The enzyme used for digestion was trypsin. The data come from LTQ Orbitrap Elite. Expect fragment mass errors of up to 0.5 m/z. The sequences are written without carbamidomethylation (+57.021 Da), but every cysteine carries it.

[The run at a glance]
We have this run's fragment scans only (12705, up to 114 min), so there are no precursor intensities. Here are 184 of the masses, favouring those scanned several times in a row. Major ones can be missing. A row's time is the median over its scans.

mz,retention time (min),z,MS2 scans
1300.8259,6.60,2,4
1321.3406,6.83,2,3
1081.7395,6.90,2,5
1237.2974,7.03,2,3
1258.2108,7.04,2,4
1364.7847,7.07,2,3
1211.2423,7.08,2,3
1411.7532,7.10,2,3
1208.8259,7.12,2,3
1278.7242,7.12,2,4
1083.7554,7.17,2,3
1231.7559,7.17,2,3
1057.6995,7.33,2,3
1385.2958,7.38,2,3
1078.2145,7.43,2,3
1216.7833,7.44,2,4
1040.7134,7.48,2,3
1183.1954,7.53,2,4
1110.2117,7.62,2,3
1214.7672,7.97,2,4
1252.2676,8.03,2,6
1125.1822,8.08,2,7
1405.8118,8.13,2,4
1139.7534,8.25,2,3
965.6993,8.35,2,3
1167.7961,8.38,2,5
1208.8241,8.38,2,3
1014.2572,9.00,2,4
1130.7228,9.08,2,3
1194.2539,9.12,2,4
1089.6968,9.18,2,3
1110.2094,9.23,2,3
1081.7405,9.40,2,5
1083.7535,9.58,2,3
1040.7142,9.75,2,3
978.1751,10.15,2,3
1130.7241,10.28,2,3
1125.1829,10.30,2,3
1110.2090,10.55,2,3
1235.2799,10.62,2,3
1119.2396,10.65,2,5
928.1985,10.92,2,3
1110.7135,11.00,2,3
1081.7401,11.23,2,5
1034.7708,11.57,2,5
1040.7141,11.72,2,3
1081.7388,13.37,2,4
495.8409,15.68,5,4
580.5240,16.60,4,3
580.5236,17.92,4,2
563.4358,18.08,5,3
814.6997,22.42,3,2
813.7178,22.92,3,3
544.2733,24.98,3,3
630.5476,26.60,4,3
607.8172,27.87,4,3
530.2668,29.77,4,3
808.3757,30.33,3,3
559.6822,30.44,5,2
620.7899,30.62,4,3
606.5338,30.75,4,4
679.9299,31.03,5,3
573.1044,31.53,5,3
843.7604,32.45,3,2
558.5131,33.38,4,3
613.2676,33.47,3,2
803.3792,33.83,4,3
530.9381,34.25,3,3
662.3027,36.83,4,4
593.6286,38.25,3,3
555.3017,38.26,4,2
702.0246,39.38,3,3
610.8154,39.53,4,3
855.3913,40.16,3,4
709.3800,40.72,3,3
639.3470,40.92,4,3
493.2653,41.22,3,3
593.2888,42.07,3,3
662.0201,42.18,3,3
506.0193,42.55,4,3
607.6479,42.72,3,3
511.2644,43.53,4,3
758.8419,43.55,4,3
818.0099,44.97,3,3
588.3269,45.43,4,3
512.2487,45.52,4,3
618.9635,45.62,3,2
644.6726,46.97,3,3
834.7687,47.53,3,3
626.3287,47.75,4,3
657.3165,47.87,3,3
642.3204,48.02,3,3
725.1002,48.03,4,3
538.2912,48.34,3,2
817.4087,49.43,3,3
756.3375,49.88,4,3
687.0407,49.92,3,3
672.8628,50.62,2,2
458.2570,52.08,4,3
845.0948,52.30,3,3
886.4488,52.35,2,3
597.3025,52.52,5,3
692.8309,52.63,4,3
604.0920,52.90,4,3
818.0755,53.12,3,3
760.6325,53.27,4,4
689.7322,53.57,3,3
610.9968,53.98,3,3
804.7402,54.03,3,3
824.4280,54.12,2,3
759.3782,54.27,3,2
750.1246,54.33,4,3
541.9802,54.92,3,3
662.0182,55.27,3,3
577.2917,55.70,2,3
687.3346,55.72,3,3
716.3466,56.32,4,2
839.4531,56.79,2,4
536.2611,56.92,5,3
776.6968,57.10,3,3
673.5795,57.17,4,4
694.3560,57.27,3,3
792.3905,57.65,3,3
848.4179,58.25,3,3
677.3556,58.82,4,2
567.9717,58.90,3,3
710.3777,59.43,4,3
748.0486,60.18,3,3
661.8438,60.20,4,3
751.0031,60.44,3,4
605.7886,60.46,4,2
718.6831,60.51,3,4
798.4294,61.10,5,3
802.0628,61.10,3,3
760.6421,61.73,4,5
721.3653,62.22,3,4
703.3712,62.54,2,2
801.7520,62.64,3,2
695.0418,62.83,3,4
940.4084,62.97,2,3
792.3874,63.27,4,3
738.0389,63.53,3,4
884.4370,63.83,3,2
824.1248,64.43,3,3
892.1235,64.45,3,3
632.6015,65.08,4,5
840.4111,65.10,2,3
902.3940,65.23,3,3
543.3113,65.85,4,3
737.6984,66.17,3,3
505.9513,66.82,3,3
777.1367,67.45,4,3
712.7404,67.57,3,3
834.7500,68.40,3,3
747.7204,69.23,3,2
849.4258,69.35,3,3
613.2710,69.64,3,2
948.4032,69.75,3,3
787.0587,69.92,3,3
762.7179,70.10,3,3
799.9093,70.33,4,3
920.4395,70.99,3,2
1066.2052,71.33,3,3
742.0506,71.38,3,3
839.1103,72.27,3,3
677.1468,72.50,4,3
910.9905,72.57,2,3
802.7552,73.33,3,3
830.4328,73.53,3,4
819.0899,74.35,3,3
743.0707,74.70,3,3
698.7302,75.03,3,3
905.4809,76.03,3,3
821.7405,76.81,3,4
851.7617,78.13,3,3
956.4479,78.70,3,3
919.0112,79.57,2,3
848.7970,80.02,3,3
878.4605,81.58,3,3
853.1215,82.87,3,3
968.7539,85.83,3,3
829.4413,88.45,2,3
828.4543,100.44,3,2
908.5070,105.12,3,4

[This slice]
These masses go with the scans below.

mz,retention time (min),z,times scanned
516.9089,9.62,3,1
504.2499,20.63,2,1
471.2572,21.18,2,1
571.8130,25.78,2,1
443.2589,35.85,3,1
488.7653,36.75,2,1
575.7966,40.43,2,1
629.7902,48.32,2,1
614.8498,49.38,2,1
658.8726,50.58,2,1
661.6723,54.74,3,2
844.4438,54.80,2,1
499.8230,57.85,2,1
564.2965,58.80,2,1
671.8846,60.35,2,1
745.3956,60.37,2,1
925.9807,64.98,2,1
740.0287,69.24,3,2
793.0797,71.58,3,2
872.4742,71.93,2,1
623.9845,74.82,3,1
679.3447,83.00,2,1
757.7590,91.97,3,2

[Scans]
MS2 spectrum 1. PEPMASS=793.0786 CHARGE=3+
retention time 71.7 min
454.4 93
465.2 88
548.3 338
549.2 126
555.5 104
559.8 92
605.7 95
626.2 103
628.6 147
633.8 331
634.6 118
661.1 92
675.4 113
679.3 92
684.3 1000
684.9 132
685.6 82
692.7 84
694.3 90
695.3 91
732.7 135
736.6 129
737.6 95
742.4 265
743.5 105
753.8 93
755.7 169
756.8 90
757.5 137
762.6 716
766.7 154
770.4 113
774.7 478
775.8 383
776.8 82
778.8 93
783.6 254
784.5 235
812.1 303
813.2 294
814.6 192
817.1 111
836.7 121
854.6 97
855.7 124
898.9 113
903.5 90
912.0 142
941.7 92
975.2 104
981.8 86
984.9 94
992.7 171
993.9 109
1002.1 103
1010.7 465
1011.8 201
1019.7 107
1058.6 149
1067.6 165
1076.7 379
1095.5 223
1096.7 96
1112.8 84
Peak assignments: 465.2 = y4, 742.4 = y6 +NY, 941.7 = y8 +QA, 1095.5 = y10 +PG, 548.3 = y10++, 605.7 = y11++ +N, 633.8 = y12++ +G, 684.3 = y13++ +T, 762.6 = y15++ +GV, 812.1 = y16++ +V, 912.0 = y18++ +SI, 454.4 = b4, 555.5 = b5 +T, 755.7 = b7 +SI, 854.6 = b8 +V, 1010.7 = b10 +GV, 992.7 = b10-H2O, 743.5 = y6 13C, 756.8 = b7 13C, 993.9 = b10-H2O 13C, 1011.8 = b10 13C, 1096.7 = y10 13C
Leading candidate: IINITSIVGVTGNPGQANYCASK
P(correct): 0.99
Lower-ranked matches: n/a

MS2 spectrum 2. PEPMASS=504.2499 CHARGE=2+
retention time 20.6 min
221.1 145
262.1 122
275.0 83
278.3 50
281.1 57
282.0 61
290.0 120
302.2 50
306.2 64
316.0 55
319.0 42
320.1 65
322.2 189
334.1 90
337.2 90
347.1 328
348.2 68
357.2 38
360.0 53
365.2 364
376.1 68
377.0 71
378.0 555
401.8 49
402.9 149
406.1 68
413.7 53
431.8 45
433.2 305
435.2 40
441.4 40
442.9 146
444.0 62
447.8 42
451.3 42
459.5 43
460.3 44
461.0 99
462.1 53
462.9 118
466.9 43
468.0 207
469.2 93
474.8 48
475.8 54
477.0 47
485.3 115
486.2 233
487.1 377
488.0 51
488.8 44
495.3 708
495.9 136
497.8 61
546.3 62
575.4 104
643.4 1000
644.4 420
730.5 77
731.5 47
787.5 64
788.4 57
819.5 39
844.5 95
Peak assignments: 262.1 = y2 +SR, 376.1 = y3 +N, 433.2 = y4 +G, 546.3 = y5 +I, 643.4 = y6 +P, 322.2 = y6++, 844.5 = y9 +GGS, 221.1 = b2 +YG, 278.3 = b3 +G, 365.2 = b4 +S, 575.4 = b6 +PI, 347.1 = b4-H2O, 337.2 = a4, 495.3 = precursor-H2O++, 644.4 = y6 13C
Leading candidate: YGGSPIGNSR
P(correct): 0.99
Lower-ranked matches: n/a

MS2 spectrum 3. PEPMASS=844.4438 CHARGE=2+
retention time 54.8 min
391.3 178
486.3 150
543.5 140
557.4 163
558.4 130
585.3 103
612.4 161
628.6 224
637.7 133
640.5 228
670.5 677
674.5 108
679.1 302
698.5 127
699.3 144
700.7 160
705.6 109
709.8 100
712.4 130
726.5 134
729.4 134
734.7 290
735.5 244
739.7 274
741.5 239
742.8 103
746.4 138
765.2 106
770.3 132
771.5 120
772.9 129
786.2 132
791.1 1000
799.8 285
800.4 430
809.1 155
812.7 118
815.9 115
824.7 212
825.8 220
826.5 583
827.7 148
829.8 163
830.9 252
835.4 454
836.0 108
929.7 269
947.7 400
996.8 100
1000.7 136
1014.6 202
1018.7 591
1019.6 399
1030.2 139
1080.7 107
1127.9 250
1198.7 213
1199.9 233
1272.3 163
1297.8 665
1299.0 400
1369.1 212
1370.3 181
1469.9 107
Peak assignments: 391.3 = y4, 674.5 = y7 +LAV, 947.7 = y10 +TGD, 1018.7 = y11 +A, 486.3 = b4, 557.4 = b5 +A, 670.5 = b6 +I, 741.5 = b7 +A, 1014.6 = b10 +TGD, 1127.9 = b11 +L, 1198.7 = b12 +A, 1297.8 = b13 +V, 1469.9 = b15 +AT, 1000.7 = y11-H2O, 824.7 = b8-H2O, 996.8 = b10-H2O, 835.4 = precursor-H2O++, 1019.6 = y11 13C
Leading candidate: KVEEAIATGDLAVATEA
P(correct): 0.99
Lower-ranked matches: n/a

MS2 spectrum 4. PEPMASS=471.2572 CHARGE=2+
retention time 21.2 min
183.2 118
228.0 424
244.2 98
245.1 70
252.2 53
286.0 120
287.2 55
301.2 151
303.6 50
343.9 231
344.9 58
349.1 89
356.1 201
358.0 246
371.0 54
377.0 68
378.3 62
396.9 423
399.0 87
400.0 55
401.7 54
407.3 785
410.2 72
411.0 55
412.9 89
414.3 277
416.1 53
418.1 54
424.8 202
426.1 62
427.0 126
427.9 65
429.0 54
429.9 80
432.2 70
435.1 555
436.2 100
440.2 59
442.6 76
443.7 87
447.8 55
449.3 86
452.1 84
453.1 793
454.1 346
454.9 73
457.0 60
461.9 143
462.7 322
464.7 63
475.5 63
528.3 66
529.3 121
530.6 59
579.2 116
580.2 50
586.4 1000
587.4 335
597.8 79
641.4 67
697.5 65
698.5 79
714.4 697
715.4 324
Peak assignments: 244.2 = y2 +PK, 301.2 = y3 +G, 414.3 = y4 +I, 529.3 = y5 +D, 586.4 = y6 +G, 714.4 = y7 +Q, 358.0 = y7++, 407.3 = y8++ +V, 356.1 = b4, 528.3 = b6 +GD, 641.4 = b7 +I, 462.7 = precursor-H2O++, 587.4 = y6 13C, 715.4 = y7 13C
Leading candidate: AGVQGDIGPK
P(correct): 0.99
Lower-ranked matches: n/a

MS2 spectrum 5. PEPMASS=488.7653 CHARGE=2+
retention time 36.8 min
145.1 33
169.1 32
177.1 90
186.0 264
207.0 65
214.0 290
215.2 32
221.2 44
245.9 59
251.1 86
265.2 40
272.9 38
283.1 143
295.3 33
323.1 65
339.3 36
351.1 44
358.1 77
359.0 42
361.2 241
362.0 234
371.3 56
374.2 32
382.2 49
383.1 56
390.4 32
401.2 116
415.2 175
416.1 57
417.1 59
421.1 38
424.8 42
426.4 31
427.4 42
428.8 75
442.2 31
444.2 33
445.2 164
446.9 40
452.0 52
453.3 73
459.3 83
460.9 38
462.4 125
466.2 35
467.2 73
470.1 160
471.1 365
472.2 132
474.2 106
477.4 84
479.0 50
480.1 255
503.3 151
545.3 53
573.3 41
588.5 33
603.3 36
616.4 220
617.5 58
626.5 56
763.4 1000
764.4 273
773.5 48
Peak assignments: 374.2 = y3 +QAR, 503.3 = y4 +E, 616.4 = y5 +I, 763.4 = y6 +F, 214.0 = b2 +NV, 361.2 = b3 +F, 474.2 = b4 +I, 603.3 = b5 +E, 480.1 = precursor-H2O++, 617.5 = y5 13C, 764.4 = y6 13C
Leading candidate: NVFIEQAR
P(correct): 0.98
Lower-ranked matches: n/a

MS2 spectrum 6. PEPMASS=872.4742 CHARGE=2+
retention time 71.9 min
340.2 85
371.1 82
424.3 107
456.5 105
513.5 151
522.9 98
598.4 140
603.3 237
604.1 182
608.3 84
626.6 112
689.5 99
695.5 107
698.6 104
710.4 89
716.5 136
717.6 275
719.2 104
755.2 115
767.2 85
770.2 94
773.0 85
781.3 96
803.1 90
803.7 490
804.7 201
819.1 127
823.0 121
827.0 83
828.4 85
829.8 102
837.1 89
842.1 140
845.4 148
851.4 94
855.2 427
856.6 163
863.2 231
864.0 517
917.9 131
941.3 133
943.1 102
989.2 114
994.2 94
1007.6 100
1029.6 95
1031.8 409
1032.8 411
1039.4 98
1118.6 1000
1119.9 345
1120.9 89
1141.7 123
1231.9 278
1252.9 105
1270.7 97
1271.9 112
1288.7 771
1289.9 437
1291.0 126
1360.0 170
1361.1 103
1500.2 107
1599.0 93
Peak assignments: 603.3 = y5, 716.5 = y6 +L, 803.7 = y7 +S, 1031.8 = y9 +DL, 1118.6 = y10 +S, 1231.9 = y11 +L, 1288.7 = y12 +G, 1360.0 = y13 +A, 513.5 = b6, 626.6 = b7 +L, 828.4 = b9 +SD, 1141.7 = b12 +LSL, 1270.7 = b13 +E, 1271.9 = y12-NH3, 608.3 = b7-H2O, 695.5 = b8-H2O, 1252.9 = b13-H2O, 598.4 = a7, 456.5 = b5 or y4-H2O, 804.7 = y7 13C, 1289.9 = y12 13C, 1361.1 = y13 13C
Leading candidate: LAAEAGLSDLSLEEVVK
P(correct): 0.99
Lower-ranked matches: n/a

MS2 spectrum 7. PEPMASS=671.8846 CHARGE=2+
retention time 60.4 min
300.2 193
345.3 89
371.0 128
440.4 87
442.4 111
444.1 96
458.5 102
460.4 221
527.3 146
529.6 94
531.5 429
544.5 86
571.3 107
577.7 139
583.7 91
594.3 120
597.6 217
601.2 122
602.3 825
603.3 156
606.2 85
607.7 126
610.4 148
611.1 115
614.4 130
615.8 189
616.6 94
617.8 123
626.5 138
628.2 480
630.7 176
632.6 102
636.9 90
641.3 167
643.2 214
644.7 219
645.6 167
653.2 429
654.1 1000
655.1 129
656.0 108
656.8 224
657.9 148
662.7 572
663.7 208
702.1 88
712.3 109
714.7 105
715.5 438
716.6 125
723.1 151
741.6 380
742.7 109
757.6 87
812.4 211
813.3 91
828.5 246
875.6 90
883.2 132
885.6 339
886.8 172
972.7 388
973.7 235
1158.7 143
Peak assignments: 345.3 = y3 +VVK, 460.4 = y4 +D, 531.5 = y5 +A, 602.3 = y6 +A, 715.5 = y7 +L, 828.5 = y8 +L, 885.6 = y9 +G, 972.7 = y10 +S, 1158.7 = y12 +DA, 300.2 = b3 +LAD, 458.5 = b5 +AS, 628.2 = b7 +GL, 741.6 = b8 +L, 812.4 = b9 +A, 440.4 = b5-H2O, 610.4 = b7-H2O, 662.7 = precursor-H2O++, 603.3 = y6 13C, 716.6 = y7 13C, 742.7 = b8 13C, 813.3 = b9 13C, 973.7 = y10 13C
Leading candidate: LADASGLLAADVVK
P(correct): 0.99
Lower-ranked matches: n/a

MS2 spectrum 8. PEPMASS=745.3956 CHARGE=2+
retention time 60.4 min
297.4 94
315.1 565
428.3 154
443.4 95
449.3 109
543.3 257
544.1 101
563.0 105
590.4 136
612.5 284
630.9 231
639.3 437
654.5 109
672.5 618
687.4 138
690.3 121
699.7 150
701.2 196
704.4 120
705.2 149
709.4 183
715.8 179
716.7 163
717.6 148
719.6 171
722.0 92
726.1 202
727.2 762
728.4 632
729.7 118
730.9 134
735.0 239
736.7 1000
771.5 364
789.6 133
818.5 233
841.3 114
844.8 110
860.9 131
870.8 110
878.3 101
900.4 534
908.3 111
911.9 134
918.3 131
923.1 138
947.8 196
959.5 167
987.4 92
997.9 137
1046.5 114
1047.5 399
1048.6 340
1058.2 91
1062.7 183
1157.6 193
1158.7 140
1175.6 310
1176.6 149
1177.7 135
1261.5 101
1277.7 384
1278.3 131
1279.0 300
Peak assignments: 315.1 = y3 +PAK, 428.3 = y4 +L, 543.3 = y5 +D, 672.5 = y6 +E, 771.5 = y7 +V, 900.4 = y8 +E, 1047.5 = y9 +F, 1277.7 = y11 +TE, 639.3 = y11++, 443.4 = b4, 590.4 = b5 +F, 818.5 = b7 +EV, 1062.7 = b9 +ED, 1175.6 = b10 +L, 1157.6 = b10-H2O, 736.7 = precursor-H2O++, 544.1 = y5 13C, 1158.7 = b10-H2O 13C
Leading candidate: LVTEFEVEDLPAK
P(correct): 0.99
Lower-ranked matches: n/a

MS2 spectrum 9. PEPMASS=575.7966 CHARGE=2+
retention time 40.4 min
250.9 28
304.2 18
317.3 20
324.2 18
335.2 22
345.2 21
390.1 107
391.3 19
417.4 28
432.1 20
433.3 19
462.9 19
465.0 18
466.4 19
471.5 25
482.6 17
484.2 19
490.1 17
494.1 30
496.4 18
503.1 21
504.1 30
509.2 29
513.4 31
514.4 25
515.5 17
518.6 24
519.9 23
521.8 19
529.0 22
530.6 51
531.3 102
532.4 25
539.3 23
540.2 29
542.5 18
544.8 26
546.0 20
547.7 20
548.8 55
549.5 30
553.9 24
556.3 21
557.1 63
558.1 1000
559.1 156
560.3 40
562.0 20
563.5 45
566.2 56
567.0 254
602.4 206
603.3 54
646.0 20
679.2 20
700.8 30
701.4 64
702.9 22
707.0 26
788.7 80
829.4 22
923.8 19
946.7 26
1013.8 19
Peak assignments: 417.4 = y3 +LER, 531.3 = y4 +N, 602.4 = y5 +A, 701.4 = y6 +V, 788.7 = y7 +S, 549.5 = b6, 513.4 = y4-H2O, 345.2 = b4-H2O, 829.4 = b9-H2O, 335.2 = a4, 567.0 = precursor-H2O++, 532.4 = y4 13C, 603.3 = y5 13C
Leading candidate: FGGTSVANLER
P(correct): 0.99
Lower-ranked matches: n/a

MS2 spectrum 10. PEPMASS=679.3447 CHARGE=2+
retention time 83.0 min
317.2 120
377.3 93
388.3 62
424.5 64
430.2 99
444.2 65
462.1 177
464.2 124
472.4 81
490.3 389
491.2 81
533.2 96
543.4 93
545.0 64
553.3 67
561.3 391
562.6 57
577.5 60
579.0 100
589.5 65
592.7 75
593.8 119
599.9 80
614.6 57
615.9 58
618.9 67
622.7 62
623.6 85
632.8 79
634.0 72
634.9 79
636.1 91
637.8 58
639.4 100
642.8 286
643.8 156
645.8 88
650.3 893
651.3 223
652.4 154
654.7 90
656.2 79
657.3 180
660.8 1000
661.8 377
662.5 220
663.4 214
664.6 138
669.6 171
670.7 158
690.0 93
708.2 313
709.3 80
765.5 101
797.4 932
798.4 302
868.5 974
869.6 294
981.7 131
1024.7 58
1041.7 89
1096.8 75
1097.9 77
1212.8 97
Peak assignments: 317.2 = y3 +GLK, 464.2 = y4 +F, 650.3 = y6 +GE, 797.4 = y7 +F, 868.5 = y8 +A, 981.7 = y9 +L, 377.3 = b4, 490.3 = b5 +L, 561.3 = b6 +A, 708.2 = b7 +F, 533.2 = a6, 491.2 = b5 13C, 651.3 = y6 13C, 709.3 = b7 13C, 798.4 = y7 13C, 869.6 = y8 13C
Leading candidate: GGFDLAFGEFGLK
P(correct): 0.99
Lower-ranked matches: n/a

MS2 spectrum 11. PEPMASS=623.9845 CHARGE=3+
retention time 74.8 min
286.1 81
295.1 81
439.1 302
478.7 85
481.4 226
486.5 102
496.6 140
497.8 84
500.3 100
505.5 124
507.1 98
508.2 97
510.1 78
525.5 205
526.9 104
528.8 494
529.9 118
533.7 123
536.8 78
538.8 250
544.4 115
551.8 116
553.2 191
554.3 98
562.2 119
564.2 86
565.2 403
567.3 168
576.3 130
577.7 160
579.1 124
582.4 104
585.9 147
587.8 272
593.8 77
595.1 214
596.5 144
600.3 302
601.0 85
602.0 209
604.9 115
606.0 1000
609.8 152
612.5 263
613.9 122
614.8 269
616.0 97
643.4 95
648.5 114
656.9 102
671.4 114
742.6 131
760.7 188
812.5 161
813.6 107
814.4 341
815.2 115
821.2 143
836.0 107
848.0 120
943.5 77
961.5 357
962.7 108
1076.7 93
Peak assignments: 553.2 = y5, 814.4 = y7 +NF, 565.2 = y10++ +SNL, 600.3 = y11++ +A, 656.9 = y12++ +L, 821.2 = y15++ +AEQ, 671.4 = b7, 943.5 = b10 +ASN, 528.8 = b11++ +L, 585.9 = b12++ +N, 815.2 = y7 13C
Leading candidate: ASAAEQLASNLNFSTFAK
P(correct): 0.90
Lower-ranked matches: n/a

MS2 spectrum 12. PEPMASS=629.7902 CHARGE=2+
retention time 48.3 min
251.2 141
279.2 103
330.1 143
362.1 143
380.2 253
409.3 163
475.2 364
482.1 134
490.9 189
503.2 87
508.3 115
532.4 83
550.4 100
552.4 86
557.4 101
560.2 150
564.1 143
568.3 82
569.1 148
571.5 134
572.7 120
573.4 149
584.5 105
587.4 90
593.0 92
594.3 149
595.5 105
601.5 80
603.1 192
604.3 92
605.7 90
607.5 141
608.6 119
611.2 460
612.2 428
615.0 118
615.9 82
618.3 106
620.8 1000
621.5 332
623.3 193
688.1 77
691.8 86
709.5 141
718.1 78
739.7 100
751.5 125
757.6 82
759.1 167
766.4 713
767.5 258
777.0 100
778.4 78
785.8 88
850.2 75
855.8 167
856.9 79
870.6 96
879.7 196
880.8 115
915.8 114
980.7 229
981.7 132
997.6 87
Peak assignments: 409.3 = y3 +FSR, 709.5 = y6 +NDA, 766.4 = y7 +G, 980.7 = y9 +TL, 490.9 = y9++, 279.2 = b2 +DY, 380.2 = b3 +T, 550.4 = b5 +LG, 362.1 = b3-H2O, 475.2 = b4-H2O, 532.4 = b5-H2O, 251.2 = a2, 620.8 = precursor-H2O++, 767.5 = y7 13C, 981.7 = y9 13C
Leading candidate: DYTLGNDAFSR
P(correct): 0.99
Lower-ranked matches: n/a

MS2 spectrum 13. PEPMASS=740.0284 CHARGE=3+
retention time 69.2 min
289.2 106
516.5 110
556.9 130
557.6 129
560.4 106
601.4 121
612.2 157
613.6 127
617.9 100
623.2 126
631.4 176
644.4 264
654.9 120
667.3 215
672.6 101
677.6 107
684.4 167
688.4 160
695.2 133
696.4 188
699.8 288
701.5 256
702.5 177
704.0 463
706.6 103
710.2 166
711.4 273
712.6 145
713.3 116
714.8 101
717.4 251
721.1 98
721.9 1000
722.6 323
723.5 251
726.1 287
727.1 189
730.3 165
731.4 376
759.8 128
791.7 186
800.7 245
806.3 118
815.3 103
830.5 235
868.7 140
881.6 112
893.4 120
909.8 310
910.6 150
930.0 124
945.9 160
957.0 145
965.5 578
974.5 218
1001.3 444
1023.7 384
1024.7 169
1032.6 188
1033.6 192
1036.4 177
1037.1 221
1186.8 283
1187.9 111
Peak assignments: 289.2 = y3 +AAK, 516.5 = y5 +NI, 644.4 = y6 +Q, 701.5 = y7 +G, 830.5 = y8 +E, 1032.6 = y10 +SD, 654.9 = y12++ +LY, 800.7 = y14++ +QY, 1023.7 = b9, 695.2 = b12++ +YSD, 965.5 = b17++, 1001.3 = b18++ +A, 893.4 = b8-NH3, 1024.7 = b9 13C
Leading candidate: AAEAYLQYLYSDEGQNIAAK
P(correct): 0.99
Lower-ranked matches: n/a

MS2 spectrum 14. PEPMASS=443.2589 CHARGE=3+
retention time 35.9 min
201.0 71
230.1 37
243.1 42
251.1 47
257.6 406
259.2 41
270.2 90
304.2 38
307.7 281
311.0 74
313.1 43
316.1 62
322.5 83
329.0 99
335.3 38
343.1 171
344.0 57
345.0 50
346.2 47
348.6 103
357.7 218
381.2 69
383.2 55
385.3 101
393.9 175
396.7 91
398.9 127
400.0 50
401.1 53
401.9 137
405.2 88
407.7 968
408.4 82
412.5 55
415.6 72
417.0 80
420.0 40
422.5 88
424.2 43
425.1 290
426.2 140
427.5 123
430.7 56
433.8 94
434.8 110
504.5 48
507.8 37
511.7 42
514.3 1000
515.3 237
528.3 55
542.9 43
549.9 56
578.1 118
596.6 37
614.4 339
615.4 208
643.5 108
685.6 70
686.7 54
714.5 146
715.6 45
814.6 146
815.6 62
Peak assignments: 304.2 = y2 +ER, 514.3 = y4 +PL, 257.6 = y4++, 643.5 = y5 +E, 714.5 = y6 +A, 357.7 = y6++, 549.9 = y10++, 230.1 = b2 +TK, 307.7 = b6++, 685.6 = b7 +A, 343.1 = b7++, 814.6 = b8 +E, 385.3 = b4-NH3, 407.7 = b8++ or y7++, 715.6 = y6 13C, 815.6 = b8 13C
Leading candidate: TKATLVAEPLER
P(correct): 0.99
Lower-ranked matches: n/a

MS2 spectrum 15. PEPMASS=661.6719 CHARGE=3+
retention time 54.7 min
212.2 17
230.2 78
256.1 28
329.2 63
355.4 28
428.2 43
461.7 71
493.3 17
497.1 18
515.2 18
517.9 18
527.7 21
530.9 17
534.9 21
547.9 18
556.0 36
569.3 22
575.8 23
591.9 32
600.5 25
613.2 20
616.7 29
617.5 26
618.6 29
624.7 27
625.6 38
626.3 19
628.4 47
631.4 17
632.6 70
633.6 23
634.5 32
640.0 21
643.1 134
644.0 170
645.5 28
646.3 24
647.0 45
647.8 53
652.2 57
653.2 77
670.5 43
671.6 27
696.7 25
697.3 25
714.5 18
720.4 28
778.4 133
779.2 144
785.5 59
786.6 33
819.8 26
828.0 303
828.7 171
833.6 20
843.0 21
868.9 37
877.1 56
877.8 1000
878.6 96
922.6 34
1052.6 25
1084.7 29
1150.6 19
Peak assignments: 670.5 = y6, 785.5 = y7 +D, 922.6 = y8 +H, 461.7 = y8++, 1150.6 = y10 +VE, 575.8 = y10++, 632.6 = y11++ +I, 778.4 = y13++ +YE, 828.0 = y14++ +V, 877.8 = y15++ +V, 230.2 = b2 +TK, 329.2 = b3 +V, 428.2 = b4 +V, 720.4 = b6 +YE, 779.2 = b14-H2O++, 786.6 = y7 13C
Leading candidate: TKVVYEIVEHDGGFAYR
P(correct): 0.99
Lower-ranked matches: n/a

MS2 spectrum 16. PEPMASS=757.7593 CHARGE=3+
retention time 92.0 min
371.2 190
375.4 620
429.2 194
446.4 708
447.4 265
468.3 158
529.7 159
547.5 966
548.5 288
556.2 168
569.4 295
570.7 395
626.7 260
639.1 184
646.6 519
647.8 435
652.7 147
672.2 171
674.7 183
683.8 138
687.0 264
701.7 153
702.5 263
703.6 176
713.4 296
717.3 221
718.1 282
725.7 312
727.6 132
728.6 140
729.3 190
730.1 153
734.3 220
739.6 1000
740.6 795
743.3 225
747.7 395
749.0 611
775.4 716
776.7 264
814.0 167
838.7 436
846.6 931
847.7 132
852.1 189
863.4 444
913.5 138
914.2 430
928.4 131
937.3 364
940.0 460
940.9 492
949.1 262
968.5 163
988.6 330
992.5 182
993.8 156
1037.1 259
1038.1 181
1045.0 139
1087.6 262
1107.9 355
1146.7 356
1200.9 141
Peak assignments: 375.4 = y3 +SLR, 446.4 = y4 +A, 547.5 = y5 +T, 646.6 = y6 +V, 775.4 = y7 +E, 846.6 = y8 +A, 1146.7 = y12, 852.1 = y18++, 937.3 = y20++ +GL, 1037.1 = y22++ +VT, 569.4 = b6, 739.6 = b8 +GI, 838.7 = b9 +V, 749.0 = b17++, 863.4 = b19++ +EV, 913.5 = b20++ +T, 949.1 = b21++ +A, 447.4 = y4 13C, 548.5 = y5 13C, 847.7 = y8 13C
Leading candidate: VVVTGLGIVSSIGGDAAEVTASLR
P(correct): 0.99
Lower-ranked matches: n/a

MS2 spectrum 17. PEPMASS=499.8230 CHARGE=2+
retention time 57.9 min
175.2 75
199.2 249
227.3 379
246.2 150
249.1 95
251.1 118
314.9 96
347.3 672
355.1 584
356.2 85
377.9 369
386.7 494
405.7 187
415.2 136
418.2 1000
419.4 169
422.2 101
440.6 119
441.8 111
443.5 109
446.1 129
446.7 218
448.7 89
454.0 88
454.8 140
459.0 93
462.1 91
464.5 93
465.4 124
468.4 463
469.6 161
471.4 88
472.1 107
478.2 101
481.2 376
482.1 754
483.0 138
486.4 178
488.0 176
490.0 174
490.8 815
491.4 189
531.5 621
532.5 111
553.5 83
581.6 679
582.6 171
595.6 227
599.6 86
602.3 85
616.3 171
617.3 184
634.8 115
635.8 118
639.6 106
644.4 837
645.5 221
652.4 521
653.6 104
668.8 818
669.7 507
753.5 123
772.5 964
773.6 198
Peak assignments: 175.2 = y1 +R, 246.2 = y2 +A, 347.3 = y3 +T, 418.2 = y4 +A, 531.5 = y5 +L, 644.4 = y6 +L, 772.5 = y7 +Q, 386.7 = y7++, 443.5 = y8++ +L, 227.3 = b2 +IL, 355.1 = b3 +Q, 468.4 = b4 +L, 581.6 = b5 +L, 652.4 = b6 +A, 753.5 = b7 +T, 199.2 = a2, 490.8 = precursor-H2O++, 356.2 = b3 13C, 419.4 = y4 13C, 532.5 = y5 13C, 582.6 = b5 13C, 645.5 = y6 13C, 653.6 = b6 13C, 773.6 = y7 13C
Leading candidate: ILQLLATAR
P(correct): 0.99
Lower-ranked matches: n/a

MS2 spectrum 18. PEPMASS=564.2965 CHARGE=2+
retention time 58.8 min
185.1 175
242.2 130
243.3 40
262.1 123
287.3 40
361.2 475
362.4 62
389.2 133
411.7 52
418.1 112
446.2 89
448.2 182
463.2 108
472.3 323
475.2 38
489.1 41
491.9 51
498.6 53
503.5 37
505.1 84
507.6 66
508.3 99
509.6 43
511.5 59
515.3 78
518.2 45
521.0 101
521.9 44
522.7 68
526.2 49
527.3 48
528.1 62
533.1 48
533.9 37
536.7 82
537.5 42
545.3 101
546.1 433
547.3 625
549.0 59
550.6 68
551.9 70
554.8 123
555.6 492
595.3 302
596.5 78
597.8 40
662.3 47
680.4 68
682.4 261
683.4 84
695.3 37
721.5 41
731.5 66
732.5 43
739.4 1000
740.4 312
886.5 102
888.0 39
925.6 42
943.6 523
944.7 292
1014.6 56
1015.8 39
Peak assignments: 262.1 = y2 +SR, 361.2 = y3 +V, 448.2 = y4 +S, 595.3 = y5 +F, 682.4 = y6 +S, 739.4 = y7 +G, 886.5 = y8 +F, 943.6 = y9 +G, 472.3 = y9++, 1014.6 = y10 +A, 185.1 = b2 +LA, 242.2 = b3 +G, 389.2 = b4 +F, 446.2 = b5 +G, 680.4 = b7 +SF, 721.5 = y7-H2O, 463.2 = y9-H2O++, 515.3 = b6-H2O, 662.3 = b7-H2O, 555.6 = precursor-H2O++, 362.4 = y3 13C, 596.5 = y5 13C, 683.4 = y6 13C, 740.4 = y7 13C, 944.7 = y9 13C, 1015.8 = y10 13C
Leading candidate: LAGFGSFSVSR
P(correct): 0.99
Lower-ranked matches: n/a

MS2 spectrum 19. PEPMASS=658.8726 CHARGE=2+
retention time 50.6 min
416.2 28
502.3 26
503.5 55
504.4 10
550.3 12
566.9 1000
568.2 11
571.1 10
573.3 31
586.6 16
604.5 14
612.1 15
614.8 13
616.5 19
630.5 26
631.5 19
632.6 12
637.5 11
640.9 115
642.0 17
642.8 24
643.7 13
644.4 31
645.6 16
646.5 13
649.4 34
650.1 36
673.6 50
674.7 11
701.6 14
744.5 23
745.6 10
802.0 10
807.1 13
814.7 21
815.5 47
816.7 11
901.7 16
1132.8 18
Peak assignments: 416.2 = y4, 503.5 = y5 +S, 744.5 = y8 +AGI, 815.5 = y9 +A, 566.9 = y12++ +PGY, 502.3 = b5, 573.3 = b6 +A, 644.4 = b7 +A, 814.7 = b9 +GI, 650.1 = precursor-H2O++, 504.4 = y5 13C, 745.6 = y8 13C, 816.7 = y9 13C
Leading candidate: LAPGYAAGISGIAR
P(correct): 0.99
Lower-ranked matches: n/a

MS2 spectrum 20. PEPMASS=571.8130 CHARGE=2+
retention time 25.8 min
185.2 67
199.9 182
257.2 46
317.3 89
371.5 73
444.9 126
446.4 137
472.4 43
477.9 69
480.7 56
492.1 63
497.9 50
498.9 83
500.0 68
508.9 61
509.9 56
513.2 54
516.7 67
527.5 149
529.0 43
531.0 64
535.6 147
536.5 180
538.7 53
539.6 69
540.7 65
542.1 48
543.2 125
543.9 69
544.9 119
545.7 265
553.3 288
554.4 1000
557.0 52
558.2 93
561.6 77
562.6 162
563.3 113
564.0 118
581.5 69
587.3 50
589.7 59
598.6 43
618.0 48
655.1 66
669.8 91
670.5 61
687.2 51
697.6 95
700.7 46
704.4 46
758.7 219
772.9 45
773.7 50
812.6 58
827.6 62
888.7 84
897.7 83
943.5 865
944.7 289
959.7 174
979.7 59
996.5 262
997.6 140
Peak assignments: 317.3 = y3 +AVK, 446.4 = y4 +E, 758.7 = y7 +NVV, 943.5 = y9 +GQ, 472.4 = y9++, 536.5 = y10++ +Q, 199.9 = b2 +AQ, 257.2 = b3 +G, 697.6 = b7, 897.7 = b9 +EA, 996.5 = b10 +V, 581.5 = b6-NH3, 527.5 = y5-H2O or y10-H2O++, 944.7 = y9 13C, 997.6 = b10 13C
Leading candidate: AQGQNVVEAVK
P(correct): 0.99
Lower-ranked matches: n/a

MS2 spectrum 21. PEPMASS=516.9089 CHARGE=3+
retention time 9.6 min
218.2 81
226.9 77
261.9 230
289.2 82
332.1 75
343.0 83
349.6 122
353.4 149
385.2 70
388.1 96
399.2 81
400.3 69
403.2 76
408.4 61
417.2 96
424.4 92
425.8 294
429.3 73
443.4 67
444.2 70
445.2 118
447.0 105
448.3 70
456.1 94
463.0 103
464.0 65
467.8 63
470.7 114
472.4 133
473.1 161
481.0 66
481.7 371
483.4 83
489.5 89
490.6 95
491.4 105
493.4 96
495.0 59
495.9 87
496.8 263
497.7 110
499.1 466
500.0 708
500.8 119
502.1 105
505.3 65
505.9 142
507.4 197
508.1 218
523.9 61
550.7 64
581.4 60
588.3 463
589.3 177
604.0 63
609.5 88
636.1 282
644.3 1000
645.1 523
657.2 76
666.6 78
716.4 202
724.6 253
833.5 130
Peak assignments: 218.2 = y2 +AK, 289.2 = y3 +A, 388.1 = y4 +V, 588.3 = y6 +AE, 716.4 = y7 +Q, 644.3 = y12++, 724.6 = y13++ +C, 261.9 = b2 +TC, 353.4 = b6++, 417.2 = b7++ +Q, 581.4 = b10++ +QAE, 589.3 = y6 13C
Leading candidate: TCGRDDQQAEVAAK
P(correct): 0.99
Lower-ranked matches: n/a

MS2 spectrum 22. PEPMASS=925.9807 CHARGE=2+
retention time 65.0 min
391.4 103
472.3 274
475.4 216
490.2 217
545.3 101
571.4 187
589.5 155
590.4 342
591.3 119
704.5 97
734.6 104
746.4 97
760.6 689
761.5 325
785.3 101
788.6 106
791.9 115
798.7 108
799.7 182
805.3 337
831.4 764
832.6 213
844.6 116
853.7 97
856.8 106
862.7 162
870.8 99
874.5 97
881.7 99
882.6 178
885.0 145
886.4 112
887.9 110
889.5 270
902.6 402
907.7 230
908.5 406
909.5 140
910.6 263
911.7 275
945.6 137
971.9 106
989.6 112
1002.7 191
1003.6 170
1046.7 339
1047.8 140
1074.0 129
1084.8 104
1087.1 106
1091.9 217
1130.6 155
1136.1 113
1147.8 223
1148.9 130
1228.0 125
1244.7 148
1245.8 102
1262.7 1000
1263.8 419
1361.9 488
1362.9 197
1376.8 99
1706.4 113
Peak assignments: 475.4 = y5, 590.4 = y6 +D, 760.6 = y8 +GL, 831.4 = y9 +A, 902.6 = y10 +A, 989.6 = y11 +S, 1046.7 = y12 +G, 1147.8 = y13 +T, 1262.7 = y14 +D, 1361.9 = y15 +V, 490.2 = b5, 589.5 = b6 +V, 704.5 = b7 +D, 805.3 = b8 +T, 862.7 = b9 +G, 1376.8 = b15, 472.3 = b5-H2O, 571.4 = b6-H2O, 844.6 = b9-H2O, 1002.7 = b11-H2O, 788.6 = y17++ or b8-NH3, 1130.6 = b13-H2O or y13-NH3, 591.3 = y6 13C, 761.5 = y8 13C, 832.6 = y9 13C, 1047.8 = y12 13C, 1148.9 = y13 13C, 1263.8 = y14 13C, 1362.9 = y15 13C
Leading candidate: AGFTLVDTGSAAGLDGSIAK
P(correct): 0.99
Lower-ranked matches: n/a

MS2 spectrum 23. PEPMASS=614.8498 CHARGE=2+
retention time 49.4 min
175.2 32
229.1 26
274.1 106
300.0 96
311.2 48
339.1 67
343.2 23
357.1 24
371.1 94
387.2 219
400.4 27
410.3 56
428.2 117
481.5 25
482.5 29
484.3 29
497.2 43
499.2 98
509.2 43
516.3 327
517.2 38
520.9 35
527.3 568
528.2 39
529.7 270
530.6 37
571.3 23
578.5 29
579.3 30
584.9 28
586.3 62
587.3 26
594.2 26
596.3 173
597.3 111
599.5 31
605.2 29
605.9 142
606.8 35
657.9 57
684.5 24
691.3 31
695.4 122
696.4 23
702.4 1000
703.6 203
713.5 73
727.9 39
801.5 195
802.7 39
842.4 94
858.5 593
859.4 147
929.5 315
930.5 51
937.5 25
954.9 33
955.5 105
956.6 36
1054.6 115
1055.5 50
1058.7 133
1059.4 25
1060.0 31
Peak assignments: 175.2 = y1 +R, 274.1 = y2 +V, 387.2 = y3 +L, 516.3 = y4 +E, 702.4 = y6 +SV, 801.5 = y7 +V, 858.5 = y8 +G, 929.5 = y9 +A, 1058.7 = y10 +E, 529.7 = y10++, 579.3 = y11++ +V, 300.0 = b3 +AVE, 371.1 = b4 +A, 428.2 = b5 +G, 527.3 = b6 +V, 842.4 = b9 +SVE, 955.5 = b10 +L, 1054.6 = b11 +V, 410.3 = b5-H2O, 509.2 = b6-H2O, 596.3 = b7-H2O, 695.4 = b8-H2O, 937.5 = b10-H2O, 343.2 = a4, 586.3 = a7, 499.2 = y4-NH3 or a6, 605.9 = precursor-H2O++, 517.2 = y4 13C, 528.2 = b6 13C, 696.4 = b8-H2O 13C, 703.6 = y6 13C, 802.7 = y7 13C, 859.4 = y8 13C, 930.5 = y9 13C, 956.6 = b10 13C, 1055.5 = b11 13C
Leading candidate: AVEAGVSVELVR
P(correct): 0.99
Lower-ranked matches: n/a

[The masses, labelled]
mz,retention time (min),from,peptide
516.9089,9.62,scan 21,TCGRDDQQAEVAAK
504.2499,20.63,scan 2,YGGSPIGNSR
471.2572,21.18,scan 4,AGVQGDIGPK
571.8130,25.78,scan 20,AQGQNVVEAVK
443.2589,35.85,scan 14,TKATLVAEPLER
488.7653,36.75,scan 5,NVFIEQAR
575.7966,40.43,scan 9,FGGTSVANLER
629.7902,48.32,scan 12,DYTLGNDAFSR
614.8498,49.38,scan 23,AVEAGVSVELVR
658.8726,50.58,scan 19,LAPGYAAGISGIAR
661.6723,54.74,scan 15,TKVVYEIVEHDGGFAYR
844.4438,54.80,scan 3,KVEEAIATGDLAVATEA
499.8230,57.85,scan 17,ILQLLATAR
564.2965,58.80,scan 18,LAGFGSFSVSR
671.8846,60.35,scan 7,LADASGLLAADVVK
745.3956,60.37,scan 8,LVTEFEVEDLPAK
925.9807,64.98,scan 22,AGFTLVDTGSAAGLDGSIAK
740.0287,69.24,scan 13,AAEAYLQYLYSDEGQNIAAK
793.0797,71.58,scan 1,IINITSIVGVTGNPGQANYCASK
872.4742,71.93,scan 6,LAAEAGLSDLSLEEVVK
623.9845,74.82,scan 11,ASAAEQLASNLNFSTFAK
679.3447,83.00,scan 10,GGFDLAFGEFGLK
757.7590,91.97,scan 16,VVVTGLGIVSSIGGDAAEVTASLR